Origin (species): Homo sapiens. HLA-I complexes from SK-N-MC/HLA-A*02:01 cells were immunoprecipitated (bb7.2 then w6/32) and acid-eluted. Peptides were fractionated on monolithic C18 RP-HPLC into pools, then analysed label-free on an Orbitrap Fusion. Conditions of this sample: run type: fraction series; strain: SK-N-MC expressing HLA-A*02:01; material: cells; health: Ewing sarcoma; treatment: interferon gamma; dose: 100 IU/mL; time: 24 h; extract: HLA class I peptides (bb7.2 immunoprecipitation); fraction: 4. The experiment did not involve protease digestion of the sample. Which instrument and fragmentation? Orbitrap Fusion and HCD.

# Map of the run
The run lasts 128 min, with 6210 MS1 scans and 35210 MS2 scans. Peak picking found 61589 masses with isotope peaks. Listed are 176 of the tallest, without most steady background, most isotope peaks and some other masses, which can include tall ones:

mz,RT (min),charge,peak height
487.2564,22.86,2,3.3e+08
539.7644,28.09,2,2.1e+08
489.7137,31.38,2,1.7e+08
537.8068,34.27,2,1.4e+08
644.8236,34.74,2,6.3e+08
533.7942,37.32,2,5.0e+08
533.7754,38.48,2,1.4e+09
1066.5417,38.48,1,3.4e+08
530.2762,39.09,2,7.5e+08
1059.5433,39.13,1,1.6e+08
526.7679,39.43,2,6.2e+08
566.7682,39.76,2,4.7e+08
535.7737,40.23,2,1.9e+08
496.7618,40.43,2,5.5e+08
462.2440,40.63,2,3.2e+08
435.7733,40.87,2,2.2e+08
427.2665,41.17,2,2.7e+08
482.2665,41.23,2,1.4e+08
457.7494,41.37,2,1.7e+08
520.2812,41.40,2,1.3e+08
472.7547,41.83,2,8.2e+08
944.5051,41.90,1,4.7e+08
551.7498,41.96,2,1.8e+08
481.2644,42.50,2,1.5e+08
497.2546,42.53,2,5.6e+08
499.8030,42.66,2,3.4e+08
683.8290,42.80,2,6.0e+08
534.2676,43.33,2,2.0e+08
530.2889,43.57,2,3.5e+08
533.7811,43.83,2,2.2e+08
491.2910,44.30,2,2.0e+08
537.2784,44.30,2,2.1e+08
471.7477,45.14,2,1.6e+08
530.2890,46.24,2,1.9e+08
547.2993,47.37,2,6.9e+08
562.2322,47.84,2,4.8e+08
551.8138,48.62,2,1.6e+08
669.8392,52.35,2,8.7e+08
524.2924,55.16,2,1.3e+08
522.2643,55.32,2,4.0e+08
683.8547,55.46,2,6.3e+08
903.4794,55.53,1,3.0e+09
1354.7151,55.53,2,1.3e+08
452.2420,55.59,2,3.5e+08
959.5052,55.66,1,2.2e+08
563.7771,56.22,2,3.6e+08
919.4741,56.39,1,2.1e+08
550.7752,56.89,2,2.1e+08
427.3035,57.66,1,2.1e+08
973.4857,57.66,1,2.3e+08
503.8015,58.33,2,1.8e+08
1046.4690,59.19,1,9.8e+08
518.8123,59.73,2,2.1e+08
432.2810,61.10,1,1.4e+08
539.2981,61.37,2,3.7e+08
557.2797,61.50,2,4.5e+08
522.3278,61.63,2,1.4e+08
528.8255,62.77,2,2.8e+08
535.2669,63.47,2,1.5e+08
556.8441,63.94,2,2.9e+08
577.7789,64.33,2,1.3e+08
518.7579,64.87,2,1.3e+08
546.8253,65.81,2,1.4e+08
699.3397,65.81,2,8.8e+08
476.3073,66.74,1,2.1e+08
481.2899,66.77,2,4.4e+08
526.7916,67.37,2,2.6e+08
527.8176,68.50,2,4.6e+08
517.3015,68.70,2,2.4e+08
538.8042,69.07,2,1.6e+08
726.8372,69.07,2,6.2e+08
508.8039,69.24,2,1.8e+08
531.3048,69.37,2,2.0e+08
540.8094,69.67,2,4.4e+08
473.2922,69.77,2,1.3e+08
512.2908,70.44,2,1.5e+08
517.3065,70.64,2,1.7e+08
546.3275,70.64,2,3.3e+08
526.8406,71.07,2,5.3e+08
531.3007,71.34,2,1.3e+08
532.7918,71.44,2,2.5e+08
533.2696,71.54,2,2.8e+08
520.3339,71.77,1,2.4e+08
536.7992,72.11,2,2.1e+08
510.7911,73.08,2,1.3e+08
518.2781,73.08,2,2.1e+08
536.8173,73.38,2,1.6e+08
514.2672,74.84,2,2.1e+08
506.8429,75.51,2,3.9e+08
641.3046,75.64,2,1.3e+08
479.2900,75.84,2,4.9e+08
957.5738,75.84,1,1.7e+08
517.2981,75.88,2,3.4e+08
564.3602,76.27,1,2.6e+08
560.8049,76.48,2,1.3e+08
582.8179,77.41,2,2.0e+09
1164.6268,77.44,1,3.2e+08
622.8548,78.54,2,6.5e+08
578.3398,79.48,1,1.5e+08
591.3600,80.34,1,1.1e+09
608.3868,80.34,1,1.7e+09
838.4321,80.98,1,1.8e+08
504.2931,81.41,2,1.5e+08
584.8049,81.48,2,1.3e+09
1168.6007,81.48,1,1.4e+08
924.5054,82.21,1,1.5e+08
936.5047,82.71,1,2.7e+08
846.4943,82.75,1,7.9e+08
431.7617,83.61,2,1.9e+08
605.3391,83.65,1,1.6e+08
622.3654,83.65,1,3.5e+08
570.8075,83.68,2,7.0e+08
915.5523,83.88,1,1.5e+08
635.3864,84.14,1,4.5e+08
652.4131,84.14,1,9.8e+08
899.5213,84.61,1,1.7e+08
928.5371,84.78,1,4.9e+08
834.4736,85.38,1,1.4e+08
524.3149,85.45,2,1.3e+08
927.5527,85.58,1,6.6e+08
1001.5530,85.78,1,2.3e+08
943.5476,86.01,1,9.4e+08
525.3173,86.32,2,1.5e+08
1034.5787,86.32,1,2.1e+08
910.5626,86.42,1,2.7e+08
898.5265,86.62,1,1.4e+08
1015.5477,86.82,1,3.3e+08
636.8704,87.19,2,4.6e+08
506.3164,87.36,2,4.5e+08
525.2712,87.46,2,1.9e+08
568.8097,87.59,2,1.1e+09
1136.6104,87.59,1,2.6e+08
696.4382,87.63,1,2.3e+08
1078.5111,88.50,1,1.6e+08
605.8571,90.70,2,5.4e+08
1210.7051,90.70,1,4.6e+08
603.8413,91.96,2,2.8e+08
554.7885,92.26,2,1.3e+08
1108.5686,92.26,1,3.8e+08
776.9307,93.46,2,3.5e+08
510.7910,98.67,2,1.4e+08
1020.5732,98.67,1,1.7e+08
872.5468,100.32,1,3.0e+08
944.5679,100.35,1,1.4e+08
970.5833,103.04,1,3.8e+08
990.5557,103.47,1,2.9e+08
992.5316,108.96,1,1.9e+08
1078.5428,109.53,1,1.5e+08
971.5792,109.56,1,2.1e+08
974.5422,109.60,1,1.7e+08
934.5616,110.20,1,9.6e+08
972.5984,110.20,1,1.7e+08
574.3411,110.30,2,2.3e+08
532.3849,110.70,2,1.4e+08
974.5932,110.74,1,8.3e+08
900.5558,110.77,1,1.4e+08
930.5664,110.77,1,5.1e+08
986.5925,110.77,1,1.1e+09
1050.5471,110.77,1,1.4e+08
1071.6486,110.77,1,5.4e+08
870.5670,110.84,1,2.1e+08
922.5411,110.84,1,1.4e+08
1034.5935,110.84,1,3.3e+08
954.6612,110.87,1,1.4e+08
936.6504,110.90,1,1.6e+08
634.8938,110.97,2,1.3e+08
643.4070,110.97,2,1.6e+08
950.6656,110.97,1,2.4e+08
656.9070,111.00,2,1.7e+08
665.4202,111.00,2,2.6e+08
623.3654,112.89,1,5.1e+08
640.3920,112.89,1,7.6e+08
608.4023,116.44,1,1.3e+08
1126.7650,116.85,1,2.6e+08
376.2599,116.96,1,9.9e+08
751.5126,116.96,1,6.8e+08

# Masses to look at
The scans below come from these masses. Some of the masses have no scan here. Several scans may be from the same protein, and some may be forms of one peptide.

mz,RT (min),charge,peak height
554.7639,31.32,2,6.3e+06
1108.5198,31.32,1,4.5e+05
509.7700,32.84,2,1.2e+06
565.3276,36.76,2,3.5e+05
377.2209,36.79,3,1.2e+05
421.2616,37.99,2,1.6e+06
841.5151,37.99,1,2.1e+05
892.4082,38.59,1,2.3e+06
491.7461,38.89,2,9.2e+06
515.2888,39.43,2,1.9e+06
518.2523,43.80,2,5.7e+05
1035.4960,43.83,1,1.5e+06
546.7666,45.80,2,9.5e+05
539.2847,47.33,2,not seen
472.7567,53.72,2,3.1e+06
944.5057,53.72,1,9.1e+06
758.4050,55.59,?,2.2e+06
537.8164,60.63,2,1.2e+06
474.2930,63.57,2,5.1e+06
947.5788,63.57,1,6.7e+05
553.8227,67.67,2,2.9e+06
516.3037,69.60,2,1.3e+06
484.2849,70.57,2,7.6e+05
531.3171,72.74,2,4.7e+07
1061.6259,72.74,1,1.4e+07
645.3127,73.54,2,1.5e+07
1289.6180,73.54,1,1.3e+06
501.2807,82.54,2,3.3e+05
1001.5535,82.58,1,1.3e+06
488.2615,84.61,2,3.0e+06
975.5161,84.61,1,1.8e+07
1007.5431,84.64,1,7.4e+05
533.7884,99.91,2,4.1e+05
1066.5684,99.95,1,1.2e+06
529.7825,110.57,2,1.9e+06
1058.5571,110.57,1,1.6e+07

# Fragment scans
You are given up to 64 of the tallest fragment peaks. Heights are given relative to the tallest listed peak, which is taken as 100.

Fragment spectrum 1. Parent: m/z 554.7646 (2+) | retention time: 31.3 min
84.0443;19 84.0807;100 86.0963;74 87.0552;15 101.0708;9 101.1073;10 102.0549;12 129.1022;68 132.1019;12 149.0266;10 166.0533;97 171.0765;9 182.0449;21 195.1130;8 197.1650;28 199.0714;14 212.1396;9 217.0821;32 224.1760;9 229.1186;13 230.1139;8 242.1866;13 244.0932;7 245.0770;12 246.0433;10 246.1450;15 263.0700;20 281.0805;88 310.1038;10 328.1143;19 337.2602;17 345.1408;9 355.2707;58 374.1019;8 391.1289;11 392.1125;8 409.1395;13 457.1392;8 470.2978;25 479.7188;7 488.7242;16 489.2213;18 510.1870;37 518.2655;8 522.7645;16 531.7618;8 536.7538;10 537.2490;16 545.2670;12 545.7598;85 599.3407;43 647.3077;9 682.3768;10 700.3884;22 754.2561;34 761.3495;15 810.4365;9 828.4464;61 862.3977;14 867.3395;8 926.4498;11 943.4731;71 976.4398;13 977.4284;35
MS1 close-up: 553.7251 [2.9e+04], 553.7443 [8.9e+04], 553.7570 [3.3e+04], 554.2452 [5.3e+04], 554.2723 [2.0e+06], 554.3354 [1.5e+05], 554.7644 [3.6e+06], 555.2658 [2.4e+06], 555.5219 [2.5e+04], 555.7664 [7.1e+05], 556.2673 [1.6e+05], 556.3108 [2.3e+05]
Leading candidate: KLIDETQDM(ox)
Probability correct: 0.99
Protein: E3 ubiquitin-protein ligase UBR4 (UBR4, Q5T4S7)
Fragment matches: immonium E-H2O 84.0443, immonium K-NH3 84.0807, immonium L/I 86.0963, immonium Q 101.0708, a1+ 101.1073, immonium E 102.0549, y1+ 166.0533, y2-CH4SO+ 217.0821, b2-H2O+ 224.1760, int ID 229.1186, int TQ 230.1139, b2+ 242.1866, int QD 244.0932, int DE 245.0770, y2-H2O+ 263.0700, y2+ 281.0805, b3-H2O+ 337.2602, y3-CH4SO+ 345.1408, b3+ 355.2707, y3-H2O+ 391.1289, y3-NH3+ 392.1125, y3+ 409.1395, b4+ 470.2978, y4+ 510.1870, p-CH4SO++ 522.7645, p-H2O++ 545.7598, b5+ 599.3407, b6-H2O+ 682.3768, b6+ 700.3884, y6+ 754.2561, b7-H2O+ 810.4365, b7+ 828.4464, y7+ 867.3395, b8-NH3+ 926.4498, b8+ 943.4731
Probable co-eluting peptide: KM(ox)LEENTNI [z=2] - y1+ 132.1019, y2+ 246.1450, b4+ 518.2655, b5+ 647.3077, b6+ 761.3495, b7+ 862.3977, b8+ 976.4398

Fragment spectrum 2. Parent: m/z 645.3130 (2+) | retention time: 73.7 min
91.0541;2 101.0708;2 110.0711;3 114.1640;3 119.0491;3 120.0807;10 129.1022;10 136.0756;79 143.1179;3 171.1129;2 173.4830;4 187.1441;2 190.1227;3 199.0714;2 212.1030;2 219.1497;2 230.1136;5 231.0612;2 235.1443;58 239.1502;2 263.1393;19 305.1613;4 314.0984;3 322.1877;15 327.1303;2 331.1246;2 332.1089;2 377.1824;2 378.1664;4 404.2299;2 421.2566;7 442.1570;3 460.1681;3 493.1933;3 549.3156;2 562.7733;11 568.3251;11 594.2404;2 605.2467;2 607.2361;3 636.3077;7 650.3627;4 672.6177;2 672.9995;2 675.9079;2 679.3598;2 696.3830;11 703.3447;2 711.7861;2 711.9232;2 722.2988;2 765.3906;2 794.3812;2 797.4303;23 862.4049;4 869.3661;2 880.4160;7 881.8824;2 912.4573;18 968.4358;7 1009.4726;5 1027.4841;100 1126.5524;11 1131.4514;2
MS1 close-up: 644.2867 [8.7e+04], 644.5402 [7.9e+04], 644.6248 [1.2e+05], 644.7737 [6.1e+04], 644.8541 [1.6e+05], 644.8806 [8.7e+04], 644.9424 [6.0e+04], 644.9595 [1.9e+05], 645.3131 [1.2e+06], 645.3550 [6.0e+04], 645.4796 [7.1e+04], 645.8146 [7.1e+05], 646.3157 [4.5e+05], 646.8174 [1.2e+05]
Leading candidate: YVDDTQFVRF
Probability correct: 0.99
Protein: HLA class I histocompatibility antigen, B alpha chain (HLA-B, P01889) (or a close relative)
Fragment matches: immonium Q 101.0708, immonium F 120.0807, immonium Y 136.0756, int TQ-H2O 212.1030, int TQ 230.1136, int DD 231.0612, a2+ 235.1443, b2+ 263.1393, y2-NH3+ 305.1613, int DDT-H2O 314.0984, y2+ 322.1877, int DDT 332.1089, int TQF 377.1824, b3+ 378.1664, y3-NH3+ 404.2299, y3+ 421.2566, int DDTQ 460.1681, b4+ 493.1933, b9++ 562.7733, y4+ 568.3251, b5+ 594.2404, p-H2O++ 636.3077, y5-NH3+ 679.3598, y5+ 696.3830, b6+ 722.2988, y6+ 797.4303, b7+ 869.3661, y7+ 912.4573, b8+ 968.4358, y8-H2O+ 1009.4726, y8+ 1027.4841, y9+ 1126.5524

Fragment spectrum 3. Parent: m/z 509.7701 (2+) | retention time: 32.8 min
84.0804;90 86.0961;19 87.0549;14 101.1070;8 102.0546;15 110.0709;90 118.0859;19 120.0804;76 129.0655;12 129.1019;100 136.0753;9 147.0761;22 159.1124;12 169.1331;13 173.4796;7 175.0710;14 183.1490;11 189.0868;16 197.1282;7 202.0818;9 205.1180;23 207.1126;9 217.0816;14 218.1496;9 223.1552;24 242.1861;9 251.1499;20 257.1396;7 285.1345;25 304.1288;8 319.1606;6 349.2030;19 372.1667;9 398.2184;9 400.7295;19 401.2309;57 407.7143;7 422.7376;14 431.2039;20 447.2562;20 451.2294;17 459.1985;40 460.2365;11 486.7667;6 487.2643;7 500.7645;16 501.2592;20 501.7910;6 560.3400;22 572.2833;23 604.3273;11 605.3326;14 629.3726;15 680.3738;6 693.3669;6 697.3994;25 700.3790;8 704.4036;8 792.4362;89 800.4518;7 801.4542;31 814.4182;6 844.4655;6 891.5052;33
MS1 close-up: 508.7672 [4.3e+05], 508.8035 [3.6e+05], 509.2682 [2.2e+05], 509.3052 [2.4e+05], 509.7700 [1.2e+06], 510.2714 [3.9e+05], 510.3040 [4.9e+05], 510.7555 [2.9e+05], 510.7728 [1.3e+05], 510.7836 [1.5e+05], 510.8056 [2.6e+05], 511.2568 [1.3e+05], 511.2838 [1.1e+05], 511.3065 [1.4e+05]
Leading candidate: SSFHIKNSV
Probability correct: 0.99
Protein: Adhesion G protein-coupled receptor A2 (ADGRA2, Q96PE1)
Fragment matches: immonium K-NH3 84.0804, immonium L/I 86.0961, immonium N 87.0549, immonium K 101.1070, immonium H 110.0709, y1+ 118.0859, immonium F 120.0804, a2+ 147.0761, b2+ 175.0710, y2+ 205.1180, b3-H2O+ 304.1288, y3+ 319.1606, y6++ 349.2030, int SFH 372.1667, int FHI 398.2184, b7++ 407.7143, y7++ 422.7376, a4+ 431.2039, y4+ 447.2562, b8++ 451.2294, b4+ 459.1985, p-H2O++ 500.7645, p-NH3++ 501.2592, y5+ 560.3400, b5+ 572.2833, y6-NH3+ 680.3738, y6+ 697.3994, b6+ 700.3790, b7+ 814.4182, y7+ 844.4655

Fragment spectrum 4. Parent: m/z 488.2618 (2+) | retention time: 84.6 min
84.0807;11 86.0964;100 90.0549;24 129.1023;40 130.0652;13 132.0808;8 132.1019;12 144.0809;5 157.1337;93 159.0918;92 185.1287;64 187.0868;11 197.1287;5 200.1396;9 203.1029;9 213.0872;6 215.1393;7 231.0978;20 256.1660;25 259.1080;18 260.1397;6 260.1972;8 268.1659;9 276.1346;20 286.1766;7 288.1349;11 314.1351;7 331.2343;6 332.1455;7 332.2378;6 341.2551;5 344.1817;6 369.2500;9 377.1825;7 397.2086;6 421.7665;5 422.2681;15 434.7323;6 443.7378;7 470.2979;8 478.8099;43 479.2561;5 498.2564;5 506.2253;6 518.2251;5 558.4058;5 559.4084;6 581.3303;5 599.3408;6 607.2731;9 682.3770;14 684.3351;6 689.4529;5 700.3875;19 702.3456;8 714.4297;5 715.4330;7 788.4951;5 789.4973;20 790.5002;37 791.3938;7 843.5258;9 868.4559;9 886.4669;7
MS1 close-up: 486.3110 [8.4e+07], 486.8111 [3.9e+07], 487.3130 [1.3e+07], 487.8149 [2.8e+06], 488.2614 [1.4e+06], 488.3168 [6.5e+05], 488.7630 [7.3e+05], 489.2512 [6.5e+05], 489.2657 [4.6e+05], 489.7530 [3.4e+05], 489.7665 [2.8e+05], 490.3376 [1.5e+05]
Leading candidate: ALALTETWA
Probability correct: 0.99
Protein: HLA class I histocompatibility antigen, B alpha chain (HLA-B, P01889)
Fragment matches: immonium L/I 86.0964, y1+ 90.0549, a2+ 157.1337, immonium W 159.0918, b2+ 185.1287, int LT-H2O 197.1287, int TE-CO 203.1029, int TE-H2O 213.0872, int LT 215.1393, int TE 231.0978, b3+ 256.1660, int TW-CO 260.1397, int ALT-H2O 268.1659, y2+ 276.1346, int ALT 286.1766, int TW 288.1349, int TET-H2O 314.1351, int TET 332.1455, a4+ 341.2551, int LTE 344.1817, b4+ 369.2500, y3+ 377.1825, b5+ 470.2979, p-H2O++ 479.2561, y4+ 506.2253, int TETW 518.2251, b6-H2O+ 581.3303, b6+ 599.3408, y5+ 607.2731, b7-H2O+ 682.3770, b7+ 700.3875, y6-H2O+ 702.3456, y7+ 791.3938, b8-H2O+ 868.4559, b8+ 886.4669

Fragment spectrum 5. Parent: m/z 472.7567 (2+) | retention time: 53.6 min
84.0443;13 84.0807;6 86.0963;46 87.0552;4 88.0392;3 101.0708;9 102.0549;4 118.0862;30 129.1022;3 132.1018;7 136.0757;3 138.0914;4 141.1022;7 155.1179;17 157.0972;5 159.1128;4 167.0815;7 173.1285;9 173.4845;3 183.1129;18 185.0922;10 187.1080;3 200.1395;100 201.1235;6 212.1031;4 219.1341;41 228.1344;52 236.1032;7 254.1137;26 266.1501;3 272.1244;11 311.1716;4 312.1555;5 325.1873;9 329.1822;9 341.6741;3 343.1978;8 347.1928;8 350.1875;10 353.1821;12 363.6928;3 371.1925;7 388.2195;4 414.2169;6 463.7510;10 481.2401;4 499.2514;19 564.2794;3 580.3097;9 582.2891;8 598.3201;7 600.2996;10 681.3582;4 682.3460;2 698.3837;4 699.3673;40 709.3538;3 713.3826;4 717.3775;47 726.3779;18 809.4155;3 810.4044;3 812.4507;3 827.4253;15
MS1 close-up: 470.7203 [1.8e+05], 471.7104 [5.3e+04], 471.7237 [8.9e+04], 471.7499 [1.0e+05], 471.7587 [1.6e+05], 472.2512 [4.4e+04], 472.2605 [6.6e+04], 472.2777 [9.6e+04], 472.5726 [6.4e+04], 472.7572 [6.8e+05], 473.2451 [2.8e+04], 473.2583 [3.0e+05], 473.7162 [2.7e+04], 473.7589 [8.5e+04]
Leading candidate: NLPSSVQTV
Probability correct: 0.99
Protein: E3 ubiquitin-protein ligase UBR4 (UBR4, Q5T4S7)
Fragment matches: immonium Q-NH3 84.0443, immonium L/I 86.0963, a1+ 87.0552, immonium Q 101.0708, y1+ 118.0862, int PS-CO 157.0972, int SV-CO 159.1128, int PS-H2O 167.0815, int PS 185.0922, int SV 187.1080, a2+ 200.1395, y2-H2O+ 201.1235, y2+ 219.1341, b2+ 228.1344, int PSS-H2O 254.1137, int PSS 272.1244, b3+ 325.1873, y3-H2O+ 329.1822, y3+ 347.1928, int PSSV 371.1925, p-H2O++ 463.7510, b5-H2O+ 481.2401, b5+ 499.2514, b6-H2O+ 580.3097, b6+ 598.3201, int PSSVQT 600.2996, a7+ 698.3837, y7-H2O+ 699.3673, b7-NH3+ 709.3538, y7+ 717.3775, b7+ 726.3779, b8-H2O+ 809.4155, b8-NH3+ 810.4044, y8-H2O+ 812.4507, b8+ 827.4253

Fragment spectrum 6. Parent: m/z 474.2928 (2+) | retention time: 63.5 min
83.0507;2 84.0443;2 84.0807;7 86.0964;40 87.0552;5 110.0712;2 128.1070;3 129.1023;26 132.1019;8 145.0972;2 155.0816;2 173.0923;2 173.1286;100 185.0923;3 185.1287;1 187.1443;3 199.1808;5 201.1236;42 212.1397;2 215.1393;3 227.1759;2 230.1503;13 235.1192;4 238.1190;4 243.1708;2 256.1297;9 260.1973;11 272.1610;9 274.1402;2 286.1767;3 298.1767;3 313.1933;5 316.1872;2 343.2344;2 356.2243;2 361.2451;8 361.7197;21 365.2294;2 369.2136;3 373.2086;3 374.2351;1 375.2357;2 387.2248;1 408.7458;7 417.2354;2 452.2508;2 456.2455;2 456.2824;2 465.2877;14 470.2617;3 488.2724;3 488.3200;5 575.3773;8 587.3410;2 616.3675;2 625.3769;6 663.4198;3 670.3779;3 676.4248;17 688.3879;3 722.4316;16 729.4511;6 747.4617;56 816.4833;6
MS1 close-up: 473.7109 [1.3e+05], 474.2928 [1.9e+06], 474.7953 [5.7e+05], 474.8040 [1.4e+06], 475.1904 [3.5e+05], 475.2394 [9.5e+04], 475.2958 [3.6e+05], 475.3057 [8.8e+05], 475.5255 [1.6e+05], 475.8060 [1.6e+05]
Leading candidate: SLATTLTKI
Probability correct: 0.99
Protein: Coatomer subunit beta (COPB1, P53618)
Fragment matches: immonium K-NH3 84.0807, immonium L/I 86.0964, y1+ 132.1019, int AT-CO 145.0972, int AT-H2O 155.0816, int AT 173.0923, a2+ 173.1286, int LA 185.1287, int TL-CO 187.1443, b2+ 201.1236, int TK-H2O 212.1397, int TL 215.1393, int TK 230.1503, y2-NH3+ 243.1708, int ATT-H2O 256.1297, y2+ 260.1973, b3+ 272.1610, int ATT 274.1402, int LAT 286.1767, int TTL-H2O 298.1767, int TTL 316.1872, y3-H2O+ 343.2344, y3+ 361.2451, y7-H2O++ 365.2294, b4+ 373.2086, y7++ 374.2351, int LATT 387.2248, b8++ 408.7458, int TTLT 417.2354, b5-H2O+ 456.2455, p-H2O++ 465.2877, y5+ 575.3773, b6+ 587.3410, b7-H2O+ 670.3779, y6+ 676.4248, b7+ 688.3879, y7-H2O+ 729.4511, y7+ 747.4617, b8+ 816.4833

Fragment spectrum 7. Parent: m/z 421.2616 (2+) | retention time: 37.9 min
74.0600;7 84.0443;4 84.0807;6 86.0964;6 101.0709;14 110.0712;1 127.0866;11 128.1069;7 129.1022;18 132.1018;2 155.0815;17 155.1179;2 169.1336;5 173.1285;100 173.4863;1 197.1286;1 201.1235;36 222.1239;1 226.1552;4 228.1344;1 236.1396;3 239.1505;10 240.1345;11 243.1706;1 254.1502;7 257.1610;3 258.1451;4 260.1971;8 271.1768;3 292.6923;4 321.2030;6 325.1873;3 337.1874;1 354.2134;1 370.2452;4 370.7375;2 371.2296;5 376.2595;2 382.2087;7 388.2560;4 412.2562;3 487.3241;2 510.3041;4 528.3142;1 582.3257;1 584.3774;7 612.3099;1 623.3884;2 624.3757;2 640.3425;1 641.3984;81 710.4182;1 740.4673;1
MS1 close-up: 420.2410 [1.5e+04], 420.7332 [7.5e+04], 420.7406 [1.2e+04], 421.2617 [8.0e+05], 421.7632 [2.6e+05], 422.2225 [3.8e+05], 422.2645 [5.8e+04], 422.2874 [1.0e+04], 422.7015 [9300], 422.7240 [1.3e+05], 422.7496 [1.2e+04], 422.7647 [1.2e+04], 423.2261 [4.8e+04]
Leading candidate: TVGPVQKL
Probability correct: 0.99
Protein: Coatomer subunit beta (COPB1, P53618)
Fragment matches: a1+ 74.0600, immonium Q-NH3 84.0443, immonium K-NH3 84.0807, immonium L/I 86.0964, immonium Q 101.0709, int GP-CO 127.0866, y1+ 132.1018, int GP 155.0815, int PV-CO 169.1336, a2+ 173.1285, int PV 197.1286, b2+ 201.1235, int VQ 228.1344, b3-H2O+ 240.1345, y2-NH3+ 243.1706, int VGP 254.1502, int QK 257.1610, b3+ 258.1451, y2+ 260.1971, y5++ 292.6923, y6++ 321.2030, int PVQ 325.1873, b4-H2O+ 337.1874, y3-H2O+ 370.2452, y7++ 370.7375, y3-NH3+ 371.2296, int GPVQ 382.2087, y3+ 388.2560, p-H2O++ 412.2562, y4+ 487.3241, b6+ 582.3257, y5+ 584.3774, y6-NH3+ 624.3757, y6+ 641.3984, b7+ 710.4182, y7+ 740.4673

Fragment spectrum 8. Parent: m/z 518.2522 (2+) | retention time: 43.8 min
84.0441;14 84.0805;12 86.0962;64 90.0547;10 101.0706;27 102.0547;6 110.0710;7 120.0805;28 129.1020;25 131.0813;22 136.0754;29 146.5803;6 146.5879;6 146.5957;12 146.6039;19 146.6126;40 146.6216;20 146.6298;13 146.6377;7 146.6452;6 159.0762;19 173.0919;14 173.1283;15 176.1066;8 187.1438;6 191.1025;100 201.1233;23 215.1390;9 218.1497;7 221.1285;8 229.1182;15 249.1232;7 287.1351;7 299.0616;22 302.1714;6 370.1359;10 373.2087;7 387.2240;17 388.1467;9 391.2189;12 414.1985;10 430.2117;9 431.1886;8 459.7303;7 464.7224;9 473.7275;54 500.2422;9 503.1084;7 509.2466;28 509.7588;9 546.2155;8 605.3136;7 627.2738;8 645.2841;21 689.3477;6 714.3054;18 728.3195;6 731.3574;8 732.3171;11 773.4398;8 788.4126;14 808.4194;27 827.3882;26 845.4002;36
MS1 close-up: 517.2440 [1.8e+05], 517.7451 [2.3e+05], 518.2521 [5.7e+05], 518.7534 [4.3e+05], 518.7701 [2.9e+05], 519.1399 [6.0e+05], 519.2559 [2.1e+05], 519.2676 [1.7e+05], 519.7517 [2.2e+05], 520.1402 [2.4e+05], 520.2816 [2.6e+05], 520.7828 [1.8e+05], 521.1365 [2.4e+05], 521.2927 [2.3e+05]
Leading candidate: SAQGSDVSLTA
Probability correct: 0.99
Protein: HLA class I histocompatibility antigen, B alpha chain (HLA-B, P01889) (or a close relative)
Fragment matches: immonium Q-NH3 84.0441, immonium L/I 86.0962, y1+ 90.0547, immonium Q 101.0706, a2+ 131.0813, b2+ 159.0762, y2-H2O+ 173.0919, int SL-CO 173.1283, int LT-CO 187.1438, y2+ 191.1025, int SL 201.1233, int LT 215.1390, b3+ 287.1351, int SLT 302.1714, y4-H2O+ 373.2087, int QGSD 388.1467, y4+ 391.2189, b5+ 431.1886, p-H2O++ 509.2466, b6+ 546.2155, y6+ 605.3136, b7-H2O+ 627.2738, b7+ 645.2841, b8-H2O+ 714.3054, y8-H2O+ 731.3574, b8+ 732.3171, b9-H2O+ 827.3882, b9+ 845.4002

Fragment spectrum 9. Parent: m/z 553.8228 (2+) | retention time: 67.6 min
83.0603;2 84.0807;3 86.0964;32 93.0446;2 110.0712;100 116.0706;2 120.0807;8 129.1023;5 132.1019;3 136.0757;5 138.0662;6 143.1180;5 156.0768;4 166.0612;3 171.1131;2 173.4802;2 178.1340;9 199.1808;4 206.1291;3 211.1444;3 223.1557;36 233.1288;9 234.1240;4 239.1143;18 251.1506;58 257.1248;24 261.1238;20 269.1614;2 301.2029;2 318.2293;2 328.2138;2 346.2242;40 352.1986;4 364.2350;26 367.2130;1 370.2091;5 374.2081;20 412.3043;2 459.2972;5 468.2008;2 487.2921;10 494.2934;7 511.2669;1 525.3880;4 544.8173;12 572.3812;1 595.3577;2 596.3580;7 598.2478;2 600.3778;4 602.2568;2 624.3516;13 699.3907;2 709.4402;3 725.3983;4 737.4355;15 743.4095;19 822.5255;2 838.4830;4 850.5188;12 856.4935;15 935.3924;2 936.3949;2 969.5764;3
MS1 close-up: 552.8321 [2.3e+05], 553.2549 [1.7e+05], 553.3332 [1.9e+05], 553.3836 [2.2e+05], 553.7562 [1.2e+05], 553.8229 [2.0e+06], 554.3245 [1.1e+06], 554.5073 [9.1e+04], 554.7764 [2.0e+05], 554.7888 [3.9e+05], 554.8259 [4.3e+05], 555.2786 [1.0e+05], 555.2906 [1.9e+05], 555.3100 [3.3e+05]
Leading candidate: HLIPYIIHT
Probability correct: 0.99
Protein: E3 ubiquitin-protein ligase UBR4 (UBR4, Q5T4S7)
Fragment matches: immonium L/I 86.0964, immonium H 110.0712, immonium Y 136.0757, int IP 211.1444, a2+ 223.1557, int PY-CO 233.1288, y2-H2O+ 239.1143, b2+ 251.1506, y2+ 257.1248, int PY 261.1238, b3-H2O+ 346.2242, y3-H2O+ 352.1986, b3+ 364.2350, y3+ 370.2091, int IPY 374.2081, int LIPY 487.2921, b8++ 494.2934, p-H2O++ 544.8173, a5+ 596.3580, b5+ 624.3516, a6+ 709.4402, y6-H2O+ 725.3983, b6+ 737.4355, y6+ 743.4095, a7+ 822.5255, y7-H2O+ 838.4830, b7+ 850.5188, y7+ 856.4935, y8+ 969.5764

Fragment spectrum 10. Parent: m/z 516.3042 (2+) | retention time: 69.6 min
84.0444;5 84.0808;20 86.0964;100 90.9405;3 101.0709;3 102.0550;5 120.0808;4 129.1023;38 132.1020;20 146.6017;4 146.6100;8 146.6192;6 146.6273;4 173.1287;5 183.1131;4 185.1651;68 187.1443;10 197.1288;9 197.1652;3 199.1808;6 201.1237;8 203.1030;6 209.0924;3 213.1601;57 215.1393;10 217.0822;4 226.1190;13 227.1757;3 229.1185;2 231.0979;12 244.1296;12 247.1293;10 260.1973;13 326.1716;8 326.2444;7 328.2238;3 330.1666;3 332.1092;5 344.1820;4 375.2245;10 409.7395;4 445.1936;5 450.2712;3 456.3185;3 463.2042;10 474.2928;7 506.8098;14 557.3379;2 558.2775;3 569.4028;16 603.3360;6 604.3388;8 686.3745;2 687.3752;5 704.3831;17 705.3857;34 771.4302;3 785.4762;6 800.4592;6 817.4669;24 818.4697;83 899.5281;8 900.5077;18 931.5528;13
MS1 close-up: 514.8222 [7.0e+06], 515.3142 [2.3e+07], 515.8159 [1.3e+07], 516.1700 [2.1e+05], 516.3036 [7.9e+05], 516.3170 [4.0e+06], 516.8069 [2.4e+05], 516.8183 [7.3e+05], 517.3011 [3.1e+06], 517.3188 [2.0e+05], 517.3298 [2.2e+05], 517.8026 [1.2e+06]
Leading candidate: KLTLISEDI
Probability correct: 0.90
Next best: TLETLVKDL, 0.05
More than one peptide fits the precursor and some of the fragments.
Protein: Tyrosine-protein phosphatase non-receptor type 1 (PTPN1, P18031)
Fragment matches (best match): immonium E-H2O 84.0444, immonium K-NH3 84.0808, immonium L/I 86.0964, immonium E 102.0550, y1+ 132.1020, y2-H2O+ 229.1185, y2+ 247.1293, int LTL 328.2238, int ISE 330.1666, int SED 332.1092, y4-H2O+ 445.1936, b4+ 456.3185, y4+ 463.2042, y5-H2O+ 558.2775, b5+ 569.4028, b7+ 785.4762, b8+ 900.5077
Probable co-eluting peptide: VLLTEVDKL [z=2] - b2+ 213.1601, y2+ 260.1973, b3+ 326.2444, y3+ 375.2245, y4+ 474.2928, y5+ 603.3360, y6+ 704.3831, y7+ 817.4669

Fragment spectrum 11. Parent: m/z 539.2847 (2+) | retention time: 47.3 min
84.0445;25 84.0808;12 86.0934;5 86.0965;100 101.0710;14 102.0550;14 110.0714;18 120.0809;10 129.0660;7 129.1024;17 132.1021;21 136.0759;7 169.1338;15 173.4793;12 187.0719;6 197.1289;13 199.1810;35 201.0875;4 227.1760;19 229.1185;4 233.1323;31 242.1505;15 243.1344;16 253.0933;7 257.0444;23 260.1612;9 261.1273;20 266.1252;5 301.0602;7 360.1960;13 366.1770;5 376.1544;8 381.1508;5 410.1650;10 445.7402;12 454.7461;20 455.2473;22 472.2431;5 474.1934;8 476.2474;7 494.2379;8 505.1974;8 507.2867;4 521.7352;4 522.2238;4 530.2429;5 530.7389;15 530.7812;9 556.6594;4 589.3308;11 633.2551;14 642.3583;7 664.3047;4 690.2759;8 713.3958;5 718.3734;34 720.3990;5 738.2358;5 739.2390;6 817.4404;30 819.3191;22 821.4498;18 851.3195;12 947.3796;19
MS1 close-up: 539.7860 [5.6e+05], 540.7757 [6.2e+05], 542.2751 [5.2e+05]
Leading candidate: M(ox)LVEITERA
Probability correct: 0.99
Protein: tRNA N6-adenosine threonylcarbamoyltransferase (OSGEP, Q9NPF4)
Fragment matches: immonium E-H2O 84.0445, immonium L/I 86.0965, immonium E 102.0550, b2-CH4SO+ 197.1289, a2+ 233.1323, b2+ 261.1273, b3+ 360.1960, y4+ 476.2474, p-CH4SO++ 507.2867, y5+ 589.3308, y6+ 718.3734, y7+ 817.4404

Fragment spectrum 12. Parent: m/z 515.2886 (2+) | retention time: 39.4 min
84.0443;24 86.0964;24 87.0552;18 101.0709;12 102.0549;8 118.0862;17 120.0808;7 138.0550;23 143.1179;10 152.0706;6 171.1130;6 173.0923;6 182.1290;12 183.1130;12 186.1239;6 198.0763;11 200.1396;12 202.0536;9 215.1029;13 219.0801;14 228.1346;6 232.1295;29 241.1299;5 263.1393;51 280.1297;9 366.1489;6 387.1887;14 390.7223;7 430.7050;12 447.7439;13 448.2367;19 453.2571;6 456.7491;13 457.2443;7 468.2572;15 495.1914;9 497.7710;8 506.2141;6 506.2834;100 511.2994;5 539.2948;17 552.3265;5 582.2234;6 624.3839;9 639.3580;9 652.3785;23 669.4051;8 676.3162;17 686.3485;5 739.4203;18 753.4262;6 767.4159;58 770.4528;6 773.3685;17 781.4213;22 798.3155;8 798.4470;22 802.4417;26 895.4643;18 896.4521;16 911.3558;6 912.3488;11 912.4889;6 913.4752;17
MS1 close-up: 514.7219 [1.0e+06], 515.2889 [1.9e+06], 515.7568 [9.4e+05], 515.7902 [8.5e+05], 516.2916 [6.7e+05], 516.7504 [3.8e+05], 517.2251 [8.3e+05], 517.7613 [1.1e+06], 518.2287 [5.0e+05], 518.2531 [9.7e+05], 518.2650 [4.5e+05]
Leading candidate: QVTRALENV
Probability correct: 0.99
Protein: NADH dehydrogenase [ubiquinone] 1 alpha subcomplex subunit 2 (NDUFA2, O43678)
Fragment matches: immonium E-H2O 84.0443, immonium L/I 86.0964, immonium N 87.0552, a1+ 101.0709, immonium E 102.0549, y1+ 118.0862, a2+ 200.1396, y2-NH3+ 215.1029, b2+ 228.1346, y2+ 232.1295, b7-H2O++ 390.7223, b8-H2O++ 447.7439, b8-NH3++ 448.2367, b8++ 456.7491, b4-NH3+ 468.2572, p-H2O++ 506.2834, b5-NH3+ 539.2948, b6-NH3+ 652.3785, b6+ 669.4051, a7+ 770.4528, b7-NH3+ 781.4213, b7+ 798.4470, y7+ 802.4417, b8-NH3+ 895.4643, b8+ 912.4889
Probable co-eluting peptide: AM(ox)FESSQNV [z=2] - b2+ 219.0801, b3+ 366.1489, b4+ 495.1914, b5+ 582.2234, b8+ 911.3558

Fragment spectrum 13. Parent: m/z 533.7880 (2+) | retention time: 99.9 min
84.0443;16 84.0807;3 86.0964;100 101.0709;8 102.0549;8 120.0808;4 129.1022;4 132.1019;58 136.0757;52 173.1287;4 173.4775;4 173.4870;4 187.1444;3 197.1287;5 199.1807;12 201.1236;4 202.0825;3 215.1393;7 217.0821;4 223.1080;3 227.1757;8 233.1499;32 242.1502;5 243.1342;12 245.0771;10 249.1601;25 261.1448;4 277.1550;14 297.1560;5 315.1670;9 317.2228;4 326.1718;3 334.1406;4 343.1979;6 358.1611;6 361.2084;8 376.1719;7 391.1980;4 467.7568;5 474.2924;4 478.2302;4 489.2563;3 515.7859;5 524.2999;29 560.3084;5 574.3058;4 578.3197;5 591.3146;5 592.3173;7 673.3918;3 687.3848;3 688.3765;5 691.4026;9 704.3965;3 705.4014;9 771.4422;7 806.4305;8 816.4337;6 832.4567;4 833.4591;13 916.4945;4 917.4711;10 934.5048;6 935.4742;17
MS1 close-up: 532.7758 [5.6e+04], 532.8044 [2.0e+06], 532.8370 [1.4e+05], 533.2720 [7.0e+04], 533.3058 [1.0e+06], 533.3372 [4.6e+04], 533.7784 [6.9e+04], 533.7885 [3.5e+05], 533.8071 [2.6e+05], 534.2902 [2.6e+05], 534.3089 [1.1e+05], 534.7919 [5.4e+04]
Leading candidate: LLTSYLDEL
Probability correct: 0.99
Protein: E3 ubiquitin-protein ligase UBR4 (UBR4, Q5T4S7)
Fragment matches: immonium E-H2O 84.0443, immonium L/I 86.0964, immonium E 102.0549, y1+ 132.1019, immonium Y 136.0757, int LT-CO 187.1444, int LT-H2O 197.1287, a2+ 199.1807, int LT 215.1393, int DE-CO 217.0821, b2+ 227.1757, y2-H2O+ 243.1342, int DE 245.0771, y2+ 261.1448, y3-H2O+ 358.1611, y3+ 376.1719, y4+ 489.2563, b5-H2O+ 560.3084, b5+ 578.3197, b6-H2O+ 673.3918, b6+ 691.4026, b7+ 806.4305, b8-H2O+ 917.4711, b8+ 935.4742
Probable co-eluting peptide: YLNSLLQTL [z=2] - y2+ 233.1499, b2+ 277.1550, y3+ 361.2084, b3+ 391.1980, y4+ 474.2924, b4+ 478.2302, b5+ 591.3146, b6+ 704.3965, b7+ 832.4567

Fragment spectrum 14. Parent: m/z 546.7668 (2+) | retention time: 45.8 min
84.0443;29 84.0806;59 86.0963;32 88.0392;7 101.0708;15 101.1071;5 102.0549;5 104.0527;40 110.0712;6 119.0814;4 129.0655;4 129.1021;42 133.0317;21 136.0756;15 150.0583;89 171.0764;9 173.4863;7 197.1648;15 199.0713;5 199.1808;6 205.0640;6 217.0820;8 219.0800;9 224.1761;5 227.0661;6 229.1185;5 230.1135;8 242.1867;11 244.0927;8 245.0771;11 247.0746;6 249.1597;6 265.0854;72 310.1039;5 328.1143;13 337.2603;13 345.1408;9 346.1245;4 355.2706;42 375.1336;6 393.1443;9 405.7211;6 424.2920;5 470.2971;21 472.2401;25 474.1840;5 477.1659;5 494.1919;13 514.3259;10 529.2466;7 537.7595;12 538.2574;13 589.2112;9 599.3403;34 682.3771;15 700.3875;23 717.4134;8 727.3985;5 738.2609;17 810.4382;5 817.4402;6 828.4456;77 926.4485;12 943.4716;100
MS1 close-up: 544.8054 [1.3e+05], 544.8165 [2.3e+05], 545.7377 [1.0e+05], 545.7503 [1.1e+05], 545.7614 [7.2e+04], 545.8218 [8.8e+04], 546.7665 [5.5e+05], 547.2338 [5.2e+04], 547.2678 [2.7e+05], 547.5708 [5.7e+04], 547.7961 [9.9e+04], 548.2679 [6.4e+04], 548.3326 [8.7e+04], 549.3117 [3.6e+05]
Against scan 1, this peptide measures about 16.00 Da lighter. Shared peaks include scan 1's b2+, b3+, b4+, b5+, b6+, b7+ and b8+. Moved by the same mass: that scan's y1+ to 150.0583, y2+ to 265.0854, y3+ to 393.1443, y4+ to 494.1919, y6+ to 738.2609.
Leading candidate: KLIDETQDM
Probability correct: 0.99
Protein: E3 ubiquitin-protein ligase UBR4 (UBR4, Q5T4S7)
Fragment matches: immonium E-H2O 84.0443, immonium K-NH3 84.0806, immonium L/I 86.0963, immonium D 88.0392, immonium Q 101.0708, a1+ 101.1071, immonium E 102.0549, immonium M 104.0527, y1+ 150.0583, int DE-CO 217.0820, b2-H2O+ 224.1761, int DE-H2O 227.0661, int ID 229.1185, int TQ 230.1135, b2+ 242.1867, int QD 244.0927, int DE 245.0771, y2-H2O+ 247.0746, y2+ 265.0854, int DET-H2O 328.1143, b3-H2O+ 337.2603, int TQD 345.1408, int DET 346.1245, b3+ 355.2706, y3-H2O+ 375.1336, y3+ 393.1443, b7-H2O++ 405.7211, b4+ 470.2971, b8++ 472.2401, int DETQ 474.1840, y4-NH3+ 477.1659, y4+ 494.1919, p-H2O++ 537.7595, p-NH3++ 538.2574, b5+ 599.3403, b6-H2O+ 682.3771, b6+ 700.3875, y6+ 738.2609, b7-H2O+ 810.4382, b7+ 828.4456, b8-NH3+ 926.4485, b8+ 943.4716

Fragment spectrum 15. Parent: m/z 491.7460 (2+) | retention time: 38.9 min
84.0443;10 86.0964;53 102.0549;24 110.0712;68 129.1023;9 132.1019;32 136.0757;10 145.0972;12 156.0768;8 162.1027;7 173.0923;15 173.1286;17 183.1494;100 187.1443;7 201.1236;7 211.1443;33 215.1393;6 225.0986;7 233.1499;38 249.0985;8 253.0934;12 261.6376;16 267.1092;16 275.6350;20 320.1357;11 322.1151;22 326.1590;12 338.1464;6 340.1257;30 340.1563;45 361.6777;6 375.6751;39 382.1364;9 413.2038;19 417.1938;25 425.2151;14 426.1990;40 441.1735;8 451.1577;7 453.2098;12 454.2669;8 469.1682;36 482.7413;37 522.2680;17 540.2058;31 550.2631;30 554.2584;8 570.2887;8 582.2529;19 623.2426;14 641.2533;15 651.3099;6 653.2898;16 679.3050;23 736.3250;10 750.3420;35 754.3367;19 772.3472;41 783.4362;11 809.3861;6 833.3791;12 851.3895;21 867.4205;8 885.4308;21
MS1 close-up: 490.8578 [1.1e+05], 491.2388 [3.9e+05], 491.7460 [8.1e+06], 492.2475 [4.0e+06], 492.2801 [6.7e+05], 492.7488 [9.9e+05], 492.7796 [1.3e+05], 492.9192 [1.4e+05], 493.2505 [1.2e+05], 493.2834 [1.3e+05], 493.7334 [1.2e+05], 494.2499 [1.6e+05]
Leading candidate: PISDHEATL
Probability correct: 0.50
Next best: PLSDHEATL, 0.50
These differ only by I and L, which have the same mass.
Protein: HLA class I histocompatibility antigen, B alpha chain (HLA-B, P01889) (or a close relative)
Fragment matches (best match): immonium E-H2O 84.0443, immonium L/I 86.0964, immonium E 102.0549, immonium H 110.0712, y1+ 132.1019, int AT-CO 145.0972, int AT 173.0923, int IS-CO 173.1286, a2+ 183.1494, int IS 201.1236, b2+ 211.1443, y2-H2O+ 215.1393, int DH-CO 225.0986, y2+ 233.1499, int HE-H2O 249.0985, int DH 253.0934, int HE 267.1092, b5++ 275.6350, int HEA-H2O 320.1357, int SDH-H2O 322.1151, int HEA 338.1464, int SDH 340.1257, b6++ 340.1563, b7++ 375.6751, int DHE 382.1364, b4+ 413.2038, b8-H2O++ 417.1938, b8++ 426.1990, int ISDH 453.2098, int SDHE 469.1682, p-H2O++ 482.7413, a5+ 522.2680, b5+ 550.2631, y5+ 570.2887, a6+ 651.3099, b6+ 679.3050, b7+ 750.3420, y7-H2O+ 754.3367, y7+ 772.3472, b8-H2O+ 833.3791, b8+ 851.3895, y8-H2O+ 867.4205, y8+ 885.4308

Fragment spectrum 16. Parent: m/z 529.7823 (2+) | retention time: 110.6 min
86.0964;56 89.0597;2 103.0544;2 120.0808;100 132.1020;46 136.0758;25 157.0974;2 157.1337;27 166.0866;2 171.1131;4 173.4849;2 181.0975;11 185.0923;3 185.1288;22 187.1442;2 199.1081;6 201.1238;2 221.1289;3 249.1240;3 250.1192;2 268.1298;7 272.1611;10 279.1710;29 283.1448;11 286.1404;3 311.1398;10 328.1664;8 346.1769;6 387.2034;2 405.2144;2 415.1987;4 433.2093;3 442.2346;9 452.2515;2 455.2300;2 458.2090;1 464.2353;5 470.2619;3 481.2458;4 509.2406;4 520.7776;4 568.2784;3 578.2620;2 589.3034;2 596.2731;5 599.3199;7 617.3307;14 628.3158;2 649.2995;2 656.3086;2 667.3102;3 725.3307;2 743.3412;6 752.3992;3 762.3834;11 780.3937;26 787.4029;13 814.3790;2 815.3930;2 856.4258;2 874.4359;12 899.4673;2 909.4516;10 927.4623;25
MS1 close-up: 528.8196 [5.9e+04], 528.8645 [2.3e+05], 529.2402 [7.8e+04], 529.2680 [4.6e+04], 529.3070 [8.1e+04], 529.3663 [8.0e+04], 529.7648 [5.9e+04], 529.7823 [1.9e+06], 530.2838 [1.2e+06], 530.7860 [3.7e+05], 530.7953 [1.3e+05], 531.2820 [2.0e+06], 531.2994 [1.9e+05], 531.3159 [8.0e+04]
Leading candidate: ALSPTFYFL
Probability correct: 0.99
Protein: E3 ubiquitin-protein ligase UBR4 (UBR4, Q5T4S7)
Fragment matches: immonium L/I 86.0964, immonium F 120.0808, y1+ 132.1020, immonium Y 136.0758, int SP-CO 157.0974, a2+ 157.1337, int PT-CO 171.1131, int PT-H2O 181.0975, int SP 185.0923, b2+ 185.1288, int PT 199.1081, int LS 201.1238, int TF-CO 221.1289, int TF 249.1240, int SPT-H2O 268.1298, b3+ 272.1611, y2+ 279.1710, int FY-CO 283.1448, int SPT 286.1404, int FY 311.1398, int PTF-H2O 328.1664, int PTF 346.1769, int SPTF 433.2093, y3+ 442.2346, b5-H2O+ 452.2515, int FYF 458.2090, b5+ 470.2619, int PTFY 509.2406, p-H2O++ 520.7776, y4+ 589.3034, b6-H2O+ 599.3199, b6+ 617.3307, int PTFYF 656.3086, a7+ 752.3992, b7-H2O+ 762.3834, b7+ 780.3937, y6+ 787.4029, y7-H2O+ 856.4258, y7+ 874.4359, a8+ 899.4673, b8-H2O+ 909.4516, b8+ 927.4623

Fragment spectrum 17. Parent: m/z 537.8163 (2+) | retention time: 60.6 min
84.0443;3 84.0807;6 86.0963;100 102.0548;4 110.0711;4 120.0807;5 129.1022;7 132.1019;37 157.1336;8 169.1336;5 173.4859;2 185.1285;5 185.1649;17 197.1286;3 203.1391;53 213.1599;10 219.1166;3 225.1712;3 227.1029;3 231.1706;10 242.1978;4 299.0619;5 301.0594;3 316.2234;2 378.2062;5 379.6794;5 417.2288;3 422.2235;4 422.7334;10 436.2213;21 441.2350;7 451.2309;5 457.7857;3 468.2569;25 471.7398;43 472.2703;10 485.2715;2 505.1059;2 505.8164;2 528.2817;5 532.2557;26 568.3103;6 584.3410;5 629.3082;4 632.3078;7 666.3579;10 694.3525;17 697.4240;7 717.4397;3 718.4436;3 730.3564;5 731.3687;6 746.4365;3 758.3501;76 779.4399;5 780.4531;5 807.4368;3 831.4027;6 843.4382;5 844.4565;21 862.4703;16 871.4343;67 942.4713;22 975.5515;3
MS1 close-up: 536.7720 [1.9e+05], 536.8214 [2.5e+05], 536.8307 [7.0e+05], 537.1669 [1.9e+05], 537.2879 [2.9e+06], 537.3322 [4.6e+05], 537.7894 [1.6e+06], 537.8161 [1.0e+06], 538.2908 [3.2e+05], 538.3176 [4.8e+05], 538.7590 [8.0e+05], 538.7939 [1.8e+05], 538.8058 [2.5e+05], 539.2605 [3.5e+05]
Leading candidate: VLDKQIM(ox)VL
Probability correct: 0.99
Protein: Kelch-like protein 15 (KLHL15, Q96M94)
Fragment matches: immonium Q-NH3 84.0443, immonium K-NH3 84.0807, immonium L/I 86.0963, y1+ 132.1019, a2+ 185.1649, b2+ 213.1599, y2+ 231.1706, y3+ 378.2062, b7++ 422.7334, b8++ 472.2703, int LDKQ 485.2715, p-CH4SO++ 505.8164, b5+ 584.3410, b6+ 697.4240, b7+ 844.4565, y7+ 862.4703, y8+ 975.5515
Probable co-eluting peptide: RIM(ox)DPEIAL [z=2] - y2+ 203.1391, y3+ 316.2234, b3+ 417.2288, b4+ 532.2557, b5+ 629.3082, b6+ 758.3501, b7+ 871.4343, b8+ 942.4713

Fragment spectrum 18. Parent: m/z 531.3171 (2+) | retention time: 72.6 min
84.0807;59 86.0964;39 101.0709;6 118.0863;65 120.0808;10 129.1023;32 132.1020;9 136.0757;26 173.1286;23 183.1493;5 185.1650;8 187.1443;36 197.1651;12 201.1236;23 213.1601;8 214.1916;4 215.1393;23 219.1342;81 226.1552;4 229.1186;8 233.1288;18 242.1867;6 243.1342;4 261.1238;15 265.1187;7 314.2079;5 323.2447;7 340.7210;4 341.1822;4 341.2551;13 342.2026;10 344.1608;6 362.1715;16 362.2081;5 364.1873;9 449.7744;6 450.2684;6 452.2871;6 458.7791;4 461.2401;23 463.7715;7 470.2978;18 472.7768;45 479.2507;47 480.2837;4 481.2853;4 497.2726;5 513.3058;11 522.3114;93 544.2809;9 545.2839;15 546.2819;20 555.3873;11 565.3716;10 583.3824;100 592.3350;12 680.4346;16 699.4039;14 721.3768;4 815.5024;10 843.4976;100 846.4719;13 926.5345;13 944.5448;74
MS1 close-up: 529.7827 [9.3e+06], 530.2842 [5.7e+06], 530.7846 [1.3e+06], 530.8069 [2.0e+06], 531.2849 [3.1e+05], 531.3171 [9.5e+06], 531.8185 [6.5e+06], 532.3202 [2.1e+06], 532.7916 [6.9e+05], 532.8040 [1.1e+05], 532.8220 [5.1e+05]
Leading candidate: KLVELPYTV
Probability correct: 0.99
Protein: tRNA N6-adenosine threonylcarbamoyltransferase (OSGEP, Q9NPF4)
Fragment matches: immonium K-NH3 84.0807, immonium L/I 86.0964, y1+ 118.0863, immonium Y 136.0757, int LV-CO 185.1650, y2-H2O+ 201.1236, int LV 213.1601, a2+ 214.1916, int EL-CO 215.1393, y2+ 219.1342, int VE 229.1186, int PY-CO 233.1288, b2+ 242.1867, int EL 243.1342, int PY 261.1238, int YT 265.1187, b3-H2O+ 323.2447, b6++ 340.7210, b3+ 341.2551, int LVE 342.2026, int PYT-H2O 344.1608, int PYT 362.1715, y3-H2O+ 364.1873, b4-H2O+ 452.2871, y4-H2O+ 461.2401, b8-H2O++ 463.7715, b4+ 470.2978, b8++ 472.7768, y4+ 479.2507, p-H2O++ 522.3114, a5+ 555.3873, b5-H2O+ 565.3716, b5+ 583.3824, y5+ 592.3350, b6+ 680.4346, y6+ 721.3768, a7+ 815.5024, b7+ 843.4976, b8-H2O+ 926.5345, b8+ 944.5448

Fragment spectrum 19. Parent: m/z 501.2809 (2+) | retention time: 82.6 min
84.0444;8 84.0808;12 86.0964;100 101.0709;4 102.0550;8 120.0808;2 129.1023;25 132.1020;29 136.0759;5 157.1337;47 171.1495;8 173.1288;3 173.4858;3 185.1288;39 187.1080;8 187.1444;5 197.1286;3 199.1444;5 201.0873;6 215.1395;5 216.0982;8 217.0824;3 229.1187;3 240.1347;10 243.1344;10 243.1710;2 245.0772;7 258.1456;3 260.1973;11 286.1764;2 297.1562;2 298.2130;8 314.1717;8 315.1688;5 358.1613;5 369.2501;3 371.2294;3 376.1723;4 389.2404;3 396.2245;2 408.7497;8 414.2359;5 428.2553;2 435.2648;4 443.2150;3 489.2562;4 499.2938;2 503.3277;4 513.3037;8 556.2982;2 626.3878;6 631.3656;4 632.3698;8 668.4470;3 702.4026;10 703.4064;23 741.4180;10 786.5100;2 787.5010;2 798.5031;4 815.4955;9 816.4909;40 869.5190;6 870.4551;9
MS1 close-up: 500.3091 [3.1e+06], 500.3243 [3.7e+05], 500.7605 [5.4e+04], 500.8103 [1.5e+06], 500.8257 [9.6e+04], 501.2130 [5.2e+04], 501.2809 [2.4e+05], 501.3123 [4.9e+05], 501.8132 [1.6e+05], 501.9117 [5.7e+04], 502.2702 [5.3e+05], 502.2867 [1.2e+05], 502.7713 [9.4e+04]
Leading candidate: VVSQVLDEL
Probability correct: 0.99
Protein: Charged multivesicular body protein 2a (CHMP2A, O43633)
Fragment matches: immonium E-H2O 84.0444, immonium L/I 86.0964, immonium Q 101.0709, immonium E 102.0550, y1+ 132.1020, a2+ 171.1495, b2+ 199.1444, y2-H2O+ 243.1344, b3+ 286.1764, int VSQ-H2O 297.1562, int VSQ 315.1688, y3-H2O+ 358.1613, y3+ 376.1723, b4-H2O+ 396.2245, b4+ 414.2359, y4+ 489.2562, b5+ 513.3037, b6+ 626.3878, b7+ 741.4180, b8+ 870.4551
Probable co-eluting peptide: ALLAELEKI [z=2] - b2+ 185.1288, y2+ 260.1973, b3+ 298.2130, b4+ 369.2501, y3+ 389.2404, y5+ 631.3656, y6+ 702.4026

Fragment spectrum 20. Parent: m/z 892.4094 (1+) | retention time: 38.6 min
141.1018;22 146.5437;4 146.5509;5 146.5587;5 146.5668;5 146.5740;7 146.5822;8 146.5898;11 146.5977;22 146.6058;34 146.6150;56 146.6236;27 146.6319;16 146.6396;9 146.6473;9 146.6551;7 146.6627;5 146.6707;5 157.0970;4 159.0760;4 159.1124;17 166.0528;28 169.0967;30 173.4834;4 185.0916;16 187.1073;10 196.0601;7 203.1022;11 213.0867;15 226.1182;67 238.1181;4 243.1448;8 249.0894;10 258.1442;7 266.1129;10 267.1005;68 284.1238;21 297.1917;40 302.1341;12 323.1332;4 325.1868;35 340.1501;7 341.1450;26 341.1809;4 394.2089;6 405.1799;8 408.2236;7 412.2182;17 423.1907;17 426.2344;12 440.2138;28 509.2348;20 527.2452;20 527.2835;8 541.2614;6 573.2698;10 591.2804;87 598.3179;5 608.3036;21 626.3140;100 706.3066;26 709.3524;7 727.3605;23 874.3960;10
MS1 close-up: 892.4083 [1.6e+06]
Leading candidate: SVDPAGVTM(ox)
Probability correct: 0.99
Protein: E3 ubiquitin-protein ligase UBR4 (UBR4, Q5T4S7)
Fragment matches: int PA-CO 141.1018, int GV 157.0970, a2+ 159.1124, y1+ 166.0528, int PA 169.0967, int DP-CO 185.0916, b2+ 187.1073, y2-CH4SO+ 203.1022, int DP 213.0867, int PAG 226.1182, y2-H2O+ 249.0894, int GVT 258.1442, y2+ 267.1005, int DPA 284.1238, b3+ 302.1341, int PAGV 325.1868, int DPAG 341.1450, y4-H2O+ 405.1799, y4+ 423.1907, int PAGVT 426.2344, b6-H2O+ 509.2348, b6+ 527.2452, y6-CH4SO+ 527.2835, y6-H2O+ 573.2698, y6+ 591.2804, a7+ 598.3179, b7-H2O+ 608.3036, b7+ 626.3140, y7+ 706.3066, b8-H2O+ 709.3524, b8+ 727.3605, p-H2O+ 874.3960

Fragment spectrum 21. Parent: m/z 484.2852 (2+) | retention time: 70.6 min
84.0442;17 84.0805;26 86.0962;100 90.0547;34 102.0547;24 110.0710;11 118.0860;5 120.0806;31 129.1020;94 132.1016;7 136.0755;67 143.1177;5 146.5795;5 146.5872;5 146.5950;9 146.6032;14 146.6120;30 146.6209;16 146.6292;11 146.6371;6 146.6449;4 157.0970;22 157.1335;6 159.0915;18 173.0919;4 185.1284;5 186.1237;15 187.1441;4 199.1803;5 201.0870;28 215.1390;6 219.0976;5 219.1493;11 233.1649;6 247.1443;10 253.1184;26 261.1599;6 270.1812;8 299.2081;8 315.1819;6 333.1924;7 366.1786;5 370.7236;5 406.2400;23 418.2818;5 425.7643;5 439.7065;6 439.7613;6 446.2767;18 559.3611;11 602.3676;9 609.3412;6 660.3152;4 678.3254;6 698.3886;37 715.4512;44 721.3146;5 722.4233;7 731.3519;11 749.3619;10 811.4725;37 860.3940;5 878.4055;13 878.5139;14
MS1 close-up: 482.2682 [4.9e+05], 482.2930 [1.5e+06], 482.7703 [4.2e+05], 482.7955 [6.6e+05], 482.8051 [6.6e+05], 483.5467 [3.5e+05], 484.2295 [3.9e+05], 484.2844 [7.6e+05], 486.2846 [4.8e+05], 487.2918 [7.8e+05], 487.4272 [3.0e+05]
Leading candidate: GVIGKFIYA
Probability correct: 0.99
Protein: Kelch-like protein 15 (KLHL15, Q96M94)
Fragment matches: immonium K-NH3 84.0805, immonium L/I 86.0962, y1+ 90.0547, immonium F 120.0806, a2+ 129.1020, immonium Y 136.0755, b2+ 157.0970, int GK 186.1237, b5-H2O++ 219.1493, int FI-CO 233.1649, y2+ 253.1184, int FI 261.1599, b3+ 270.1812, int IGK 299.2081, int GKF 333.1924, y7++ 406.2400, b8++ 439.7613, int IGKF 446.2767, b6+ 602.3676, y6+ 698.3886, b7+ 715.4512, y7+ 811.4725, b8+ 878.5139

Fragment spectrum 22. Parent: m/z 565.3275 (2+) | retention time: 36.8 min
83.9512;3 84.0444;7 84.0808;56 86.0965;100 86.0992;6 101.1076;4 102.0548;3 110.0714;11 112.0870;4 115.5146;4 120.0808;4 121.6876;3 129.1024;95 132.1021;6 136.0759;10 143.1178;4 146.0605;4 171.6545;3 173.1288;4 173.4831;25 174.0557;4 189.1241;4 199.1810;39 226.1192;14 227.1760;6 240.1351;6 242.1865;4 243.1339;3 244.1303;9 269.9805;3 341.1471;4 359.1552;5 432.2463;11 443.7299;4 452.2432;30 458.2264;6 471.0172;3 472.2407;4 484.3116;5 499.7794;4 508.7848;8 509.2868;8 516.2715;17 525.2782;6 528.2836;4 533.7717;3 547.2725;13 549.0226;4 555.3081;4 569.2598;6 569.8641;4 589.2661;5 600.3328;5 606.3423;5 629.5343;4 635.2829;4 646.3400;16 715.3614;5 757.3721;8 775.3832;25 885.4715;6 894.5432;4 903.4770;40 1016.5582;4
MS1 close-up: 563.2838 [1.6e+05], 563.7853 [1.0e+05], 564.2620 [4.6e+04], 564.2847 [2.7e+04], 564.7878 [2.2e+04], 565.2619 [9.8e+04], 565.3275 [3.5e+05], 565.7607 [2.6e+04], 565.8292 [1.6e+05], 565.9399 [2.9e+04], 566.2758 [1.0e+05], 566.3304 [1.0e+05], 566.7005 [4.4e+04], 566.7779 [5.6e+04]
Leading candidate: IIKEVDKDGL
Probability correct: 0.99
Protein: E3 ubiquitin-protein ligase UBR4 (UBR4, Q5T4S7)
Fragment matches: immonium E-H2O 84.0444, immonium K-NH3 84.0808, immonium L/I 86.0965, immonium K 101.1076, immonium E 102.0548, y1+ 132.1021, y2+ 189.1241, a2+ 199.1810, b2+ 227.1760, int IK 242.1865, int DK 244.1303, int DKD 359.1552, y4+ 432.2463, y8-NH3++ 443.7299, y8++ 452.2432, int VDKD 458.2264, int KEVD 472.2407, b4+ 484.3116, b9++ 499.7794, y9++ 508.7848, y9++ isotope 509.2868, y5+ 547.2725, y6+ 646.3400, y7-H2O+ 757.3721, y7+ 775.3832, y8-H2O+ 885.4715, y8+ 903.4770, y9+ 1016.5582

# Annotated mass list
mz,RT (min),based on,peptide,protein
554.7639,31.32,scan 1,KLIDETQDM(ox),UBR4
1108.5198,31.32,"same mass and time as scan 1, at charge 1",KLIDETQDM(ox),UBR4
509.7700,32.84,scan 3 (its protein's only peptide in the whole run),SSFHIKNSV,ADGRA2 (rests on one peptide)
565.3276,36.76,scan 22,IIKEVDKDGL,UBR4
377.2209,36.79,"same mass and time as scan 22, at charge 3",IIKEVDKDGL,UBR4
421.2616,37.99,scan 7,TVGPVQKL,COPB1
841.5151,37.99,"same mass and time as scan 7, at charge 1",TVGPVQKL,COPB1
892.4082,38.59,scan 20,SVDPAGVTM(ox),UBR4
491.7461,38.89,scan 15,PISDHEATL (I or L uncertain),HLA-B (or a close relative)
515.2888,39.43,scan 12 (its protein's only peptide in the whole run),QVTRALENV,NDUFA2 (rests on one peptide)
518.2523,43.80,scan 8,SAQGSDVSLTA,HLA-B (or a close relative)
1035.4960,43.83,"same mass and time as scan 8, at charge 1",SAQGSDVSLTA,HLA-B (or a close relative)
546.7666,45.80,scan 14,KLIDETQDM,UBR4
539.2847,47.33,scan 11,M(ox)LVEITERA,OSGEP
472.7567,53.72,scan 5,NLPSSVQTV,UBR4
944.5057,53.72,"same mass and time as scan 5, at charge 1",NLPSSVQTV,UBR4
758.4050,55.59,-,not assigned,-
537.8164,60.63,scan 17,VLDKQIM(ox)VL,KLHL15
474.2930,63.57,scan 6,SLATTLTKI,COPB1
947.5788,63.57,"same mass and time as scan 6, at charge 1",SLATTLTKI,COPB1
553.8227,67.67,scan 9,HLIPYIIHT,UBR4
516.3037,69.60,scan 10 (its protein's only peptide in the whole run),KLTLISEDI,PTPN1 (rests on one peptide)
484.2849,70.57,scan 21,GVIGKFIYA,KLHL15
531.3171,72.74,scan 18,KLVELPYTV,OSGEP
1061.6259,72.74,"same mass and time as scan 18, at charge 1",KLVELPYTV,OSGEP
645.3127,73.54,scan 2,YVDDTQFVRF,HLA-B (or a close relative)
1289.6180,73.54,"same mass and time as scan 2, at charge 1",YVDDTQFVRF,HLA-B (or a close relative)
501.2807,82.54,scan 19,VVSQVLDEL,CHMP2A
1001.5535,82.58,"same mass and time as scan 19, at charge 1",VVSQVLDEL,CHMP2A
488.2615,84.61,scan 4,ALALTETWA,HLA-B
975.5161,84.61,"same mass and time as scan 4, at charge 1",ALALTETWA,HLA-B
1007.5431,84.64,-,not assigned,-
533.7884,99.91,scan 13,LLTSYLDEL,UBR4
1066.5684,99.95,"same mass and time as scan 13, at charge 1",LLTSYLDEL,UBR4
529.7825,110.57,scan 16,ALSPTFYFL,UBR4
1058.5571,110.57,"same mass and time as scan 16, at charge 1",ALSPTFYFL,UBR4

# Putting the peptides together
- Scans 1, 5, 9, 13, 14, 16, 20 and 22: 7 peptides of E3 ubiquitin-protein ligase UBR4 (UBR4, Q5T4S7). These scans cover residues 689-698, 1221-1229, 2032-2040, 2408-2416, 4165-4173, 4282-4290 and 4988-4996 of its 5183 residues.
- Scans 2, 4, 8 and 15: 4 peptides of HLA class I histocompatibility antigen, B alpha chain (HLA-B, P01889). These scans cover residues 16-24, 51-60, 217-225 and 352-362 of its 362 residues. 3 of the peptides could also come from a close relative.
- Scans 6 and 7: 2 peptides of Coatomer subunit beta (COPB1, P53618). These scans cover residues 507-514 and 556-564 of its 953 residues.
- Scans 11 and 18: 2 peptides of tRNA N6-adenosine threonylcarbamoyltransferase (OSGEP, Q9NPF4). These scans cover residues 189-197 and 240-248 of its 335 residues.
- Scans 17 and 21: 2 peptides of Kelch-like protein 15 (KLHL15, Q96M94). These scans cover residues 375-383 and 539-547 of its 604 residues.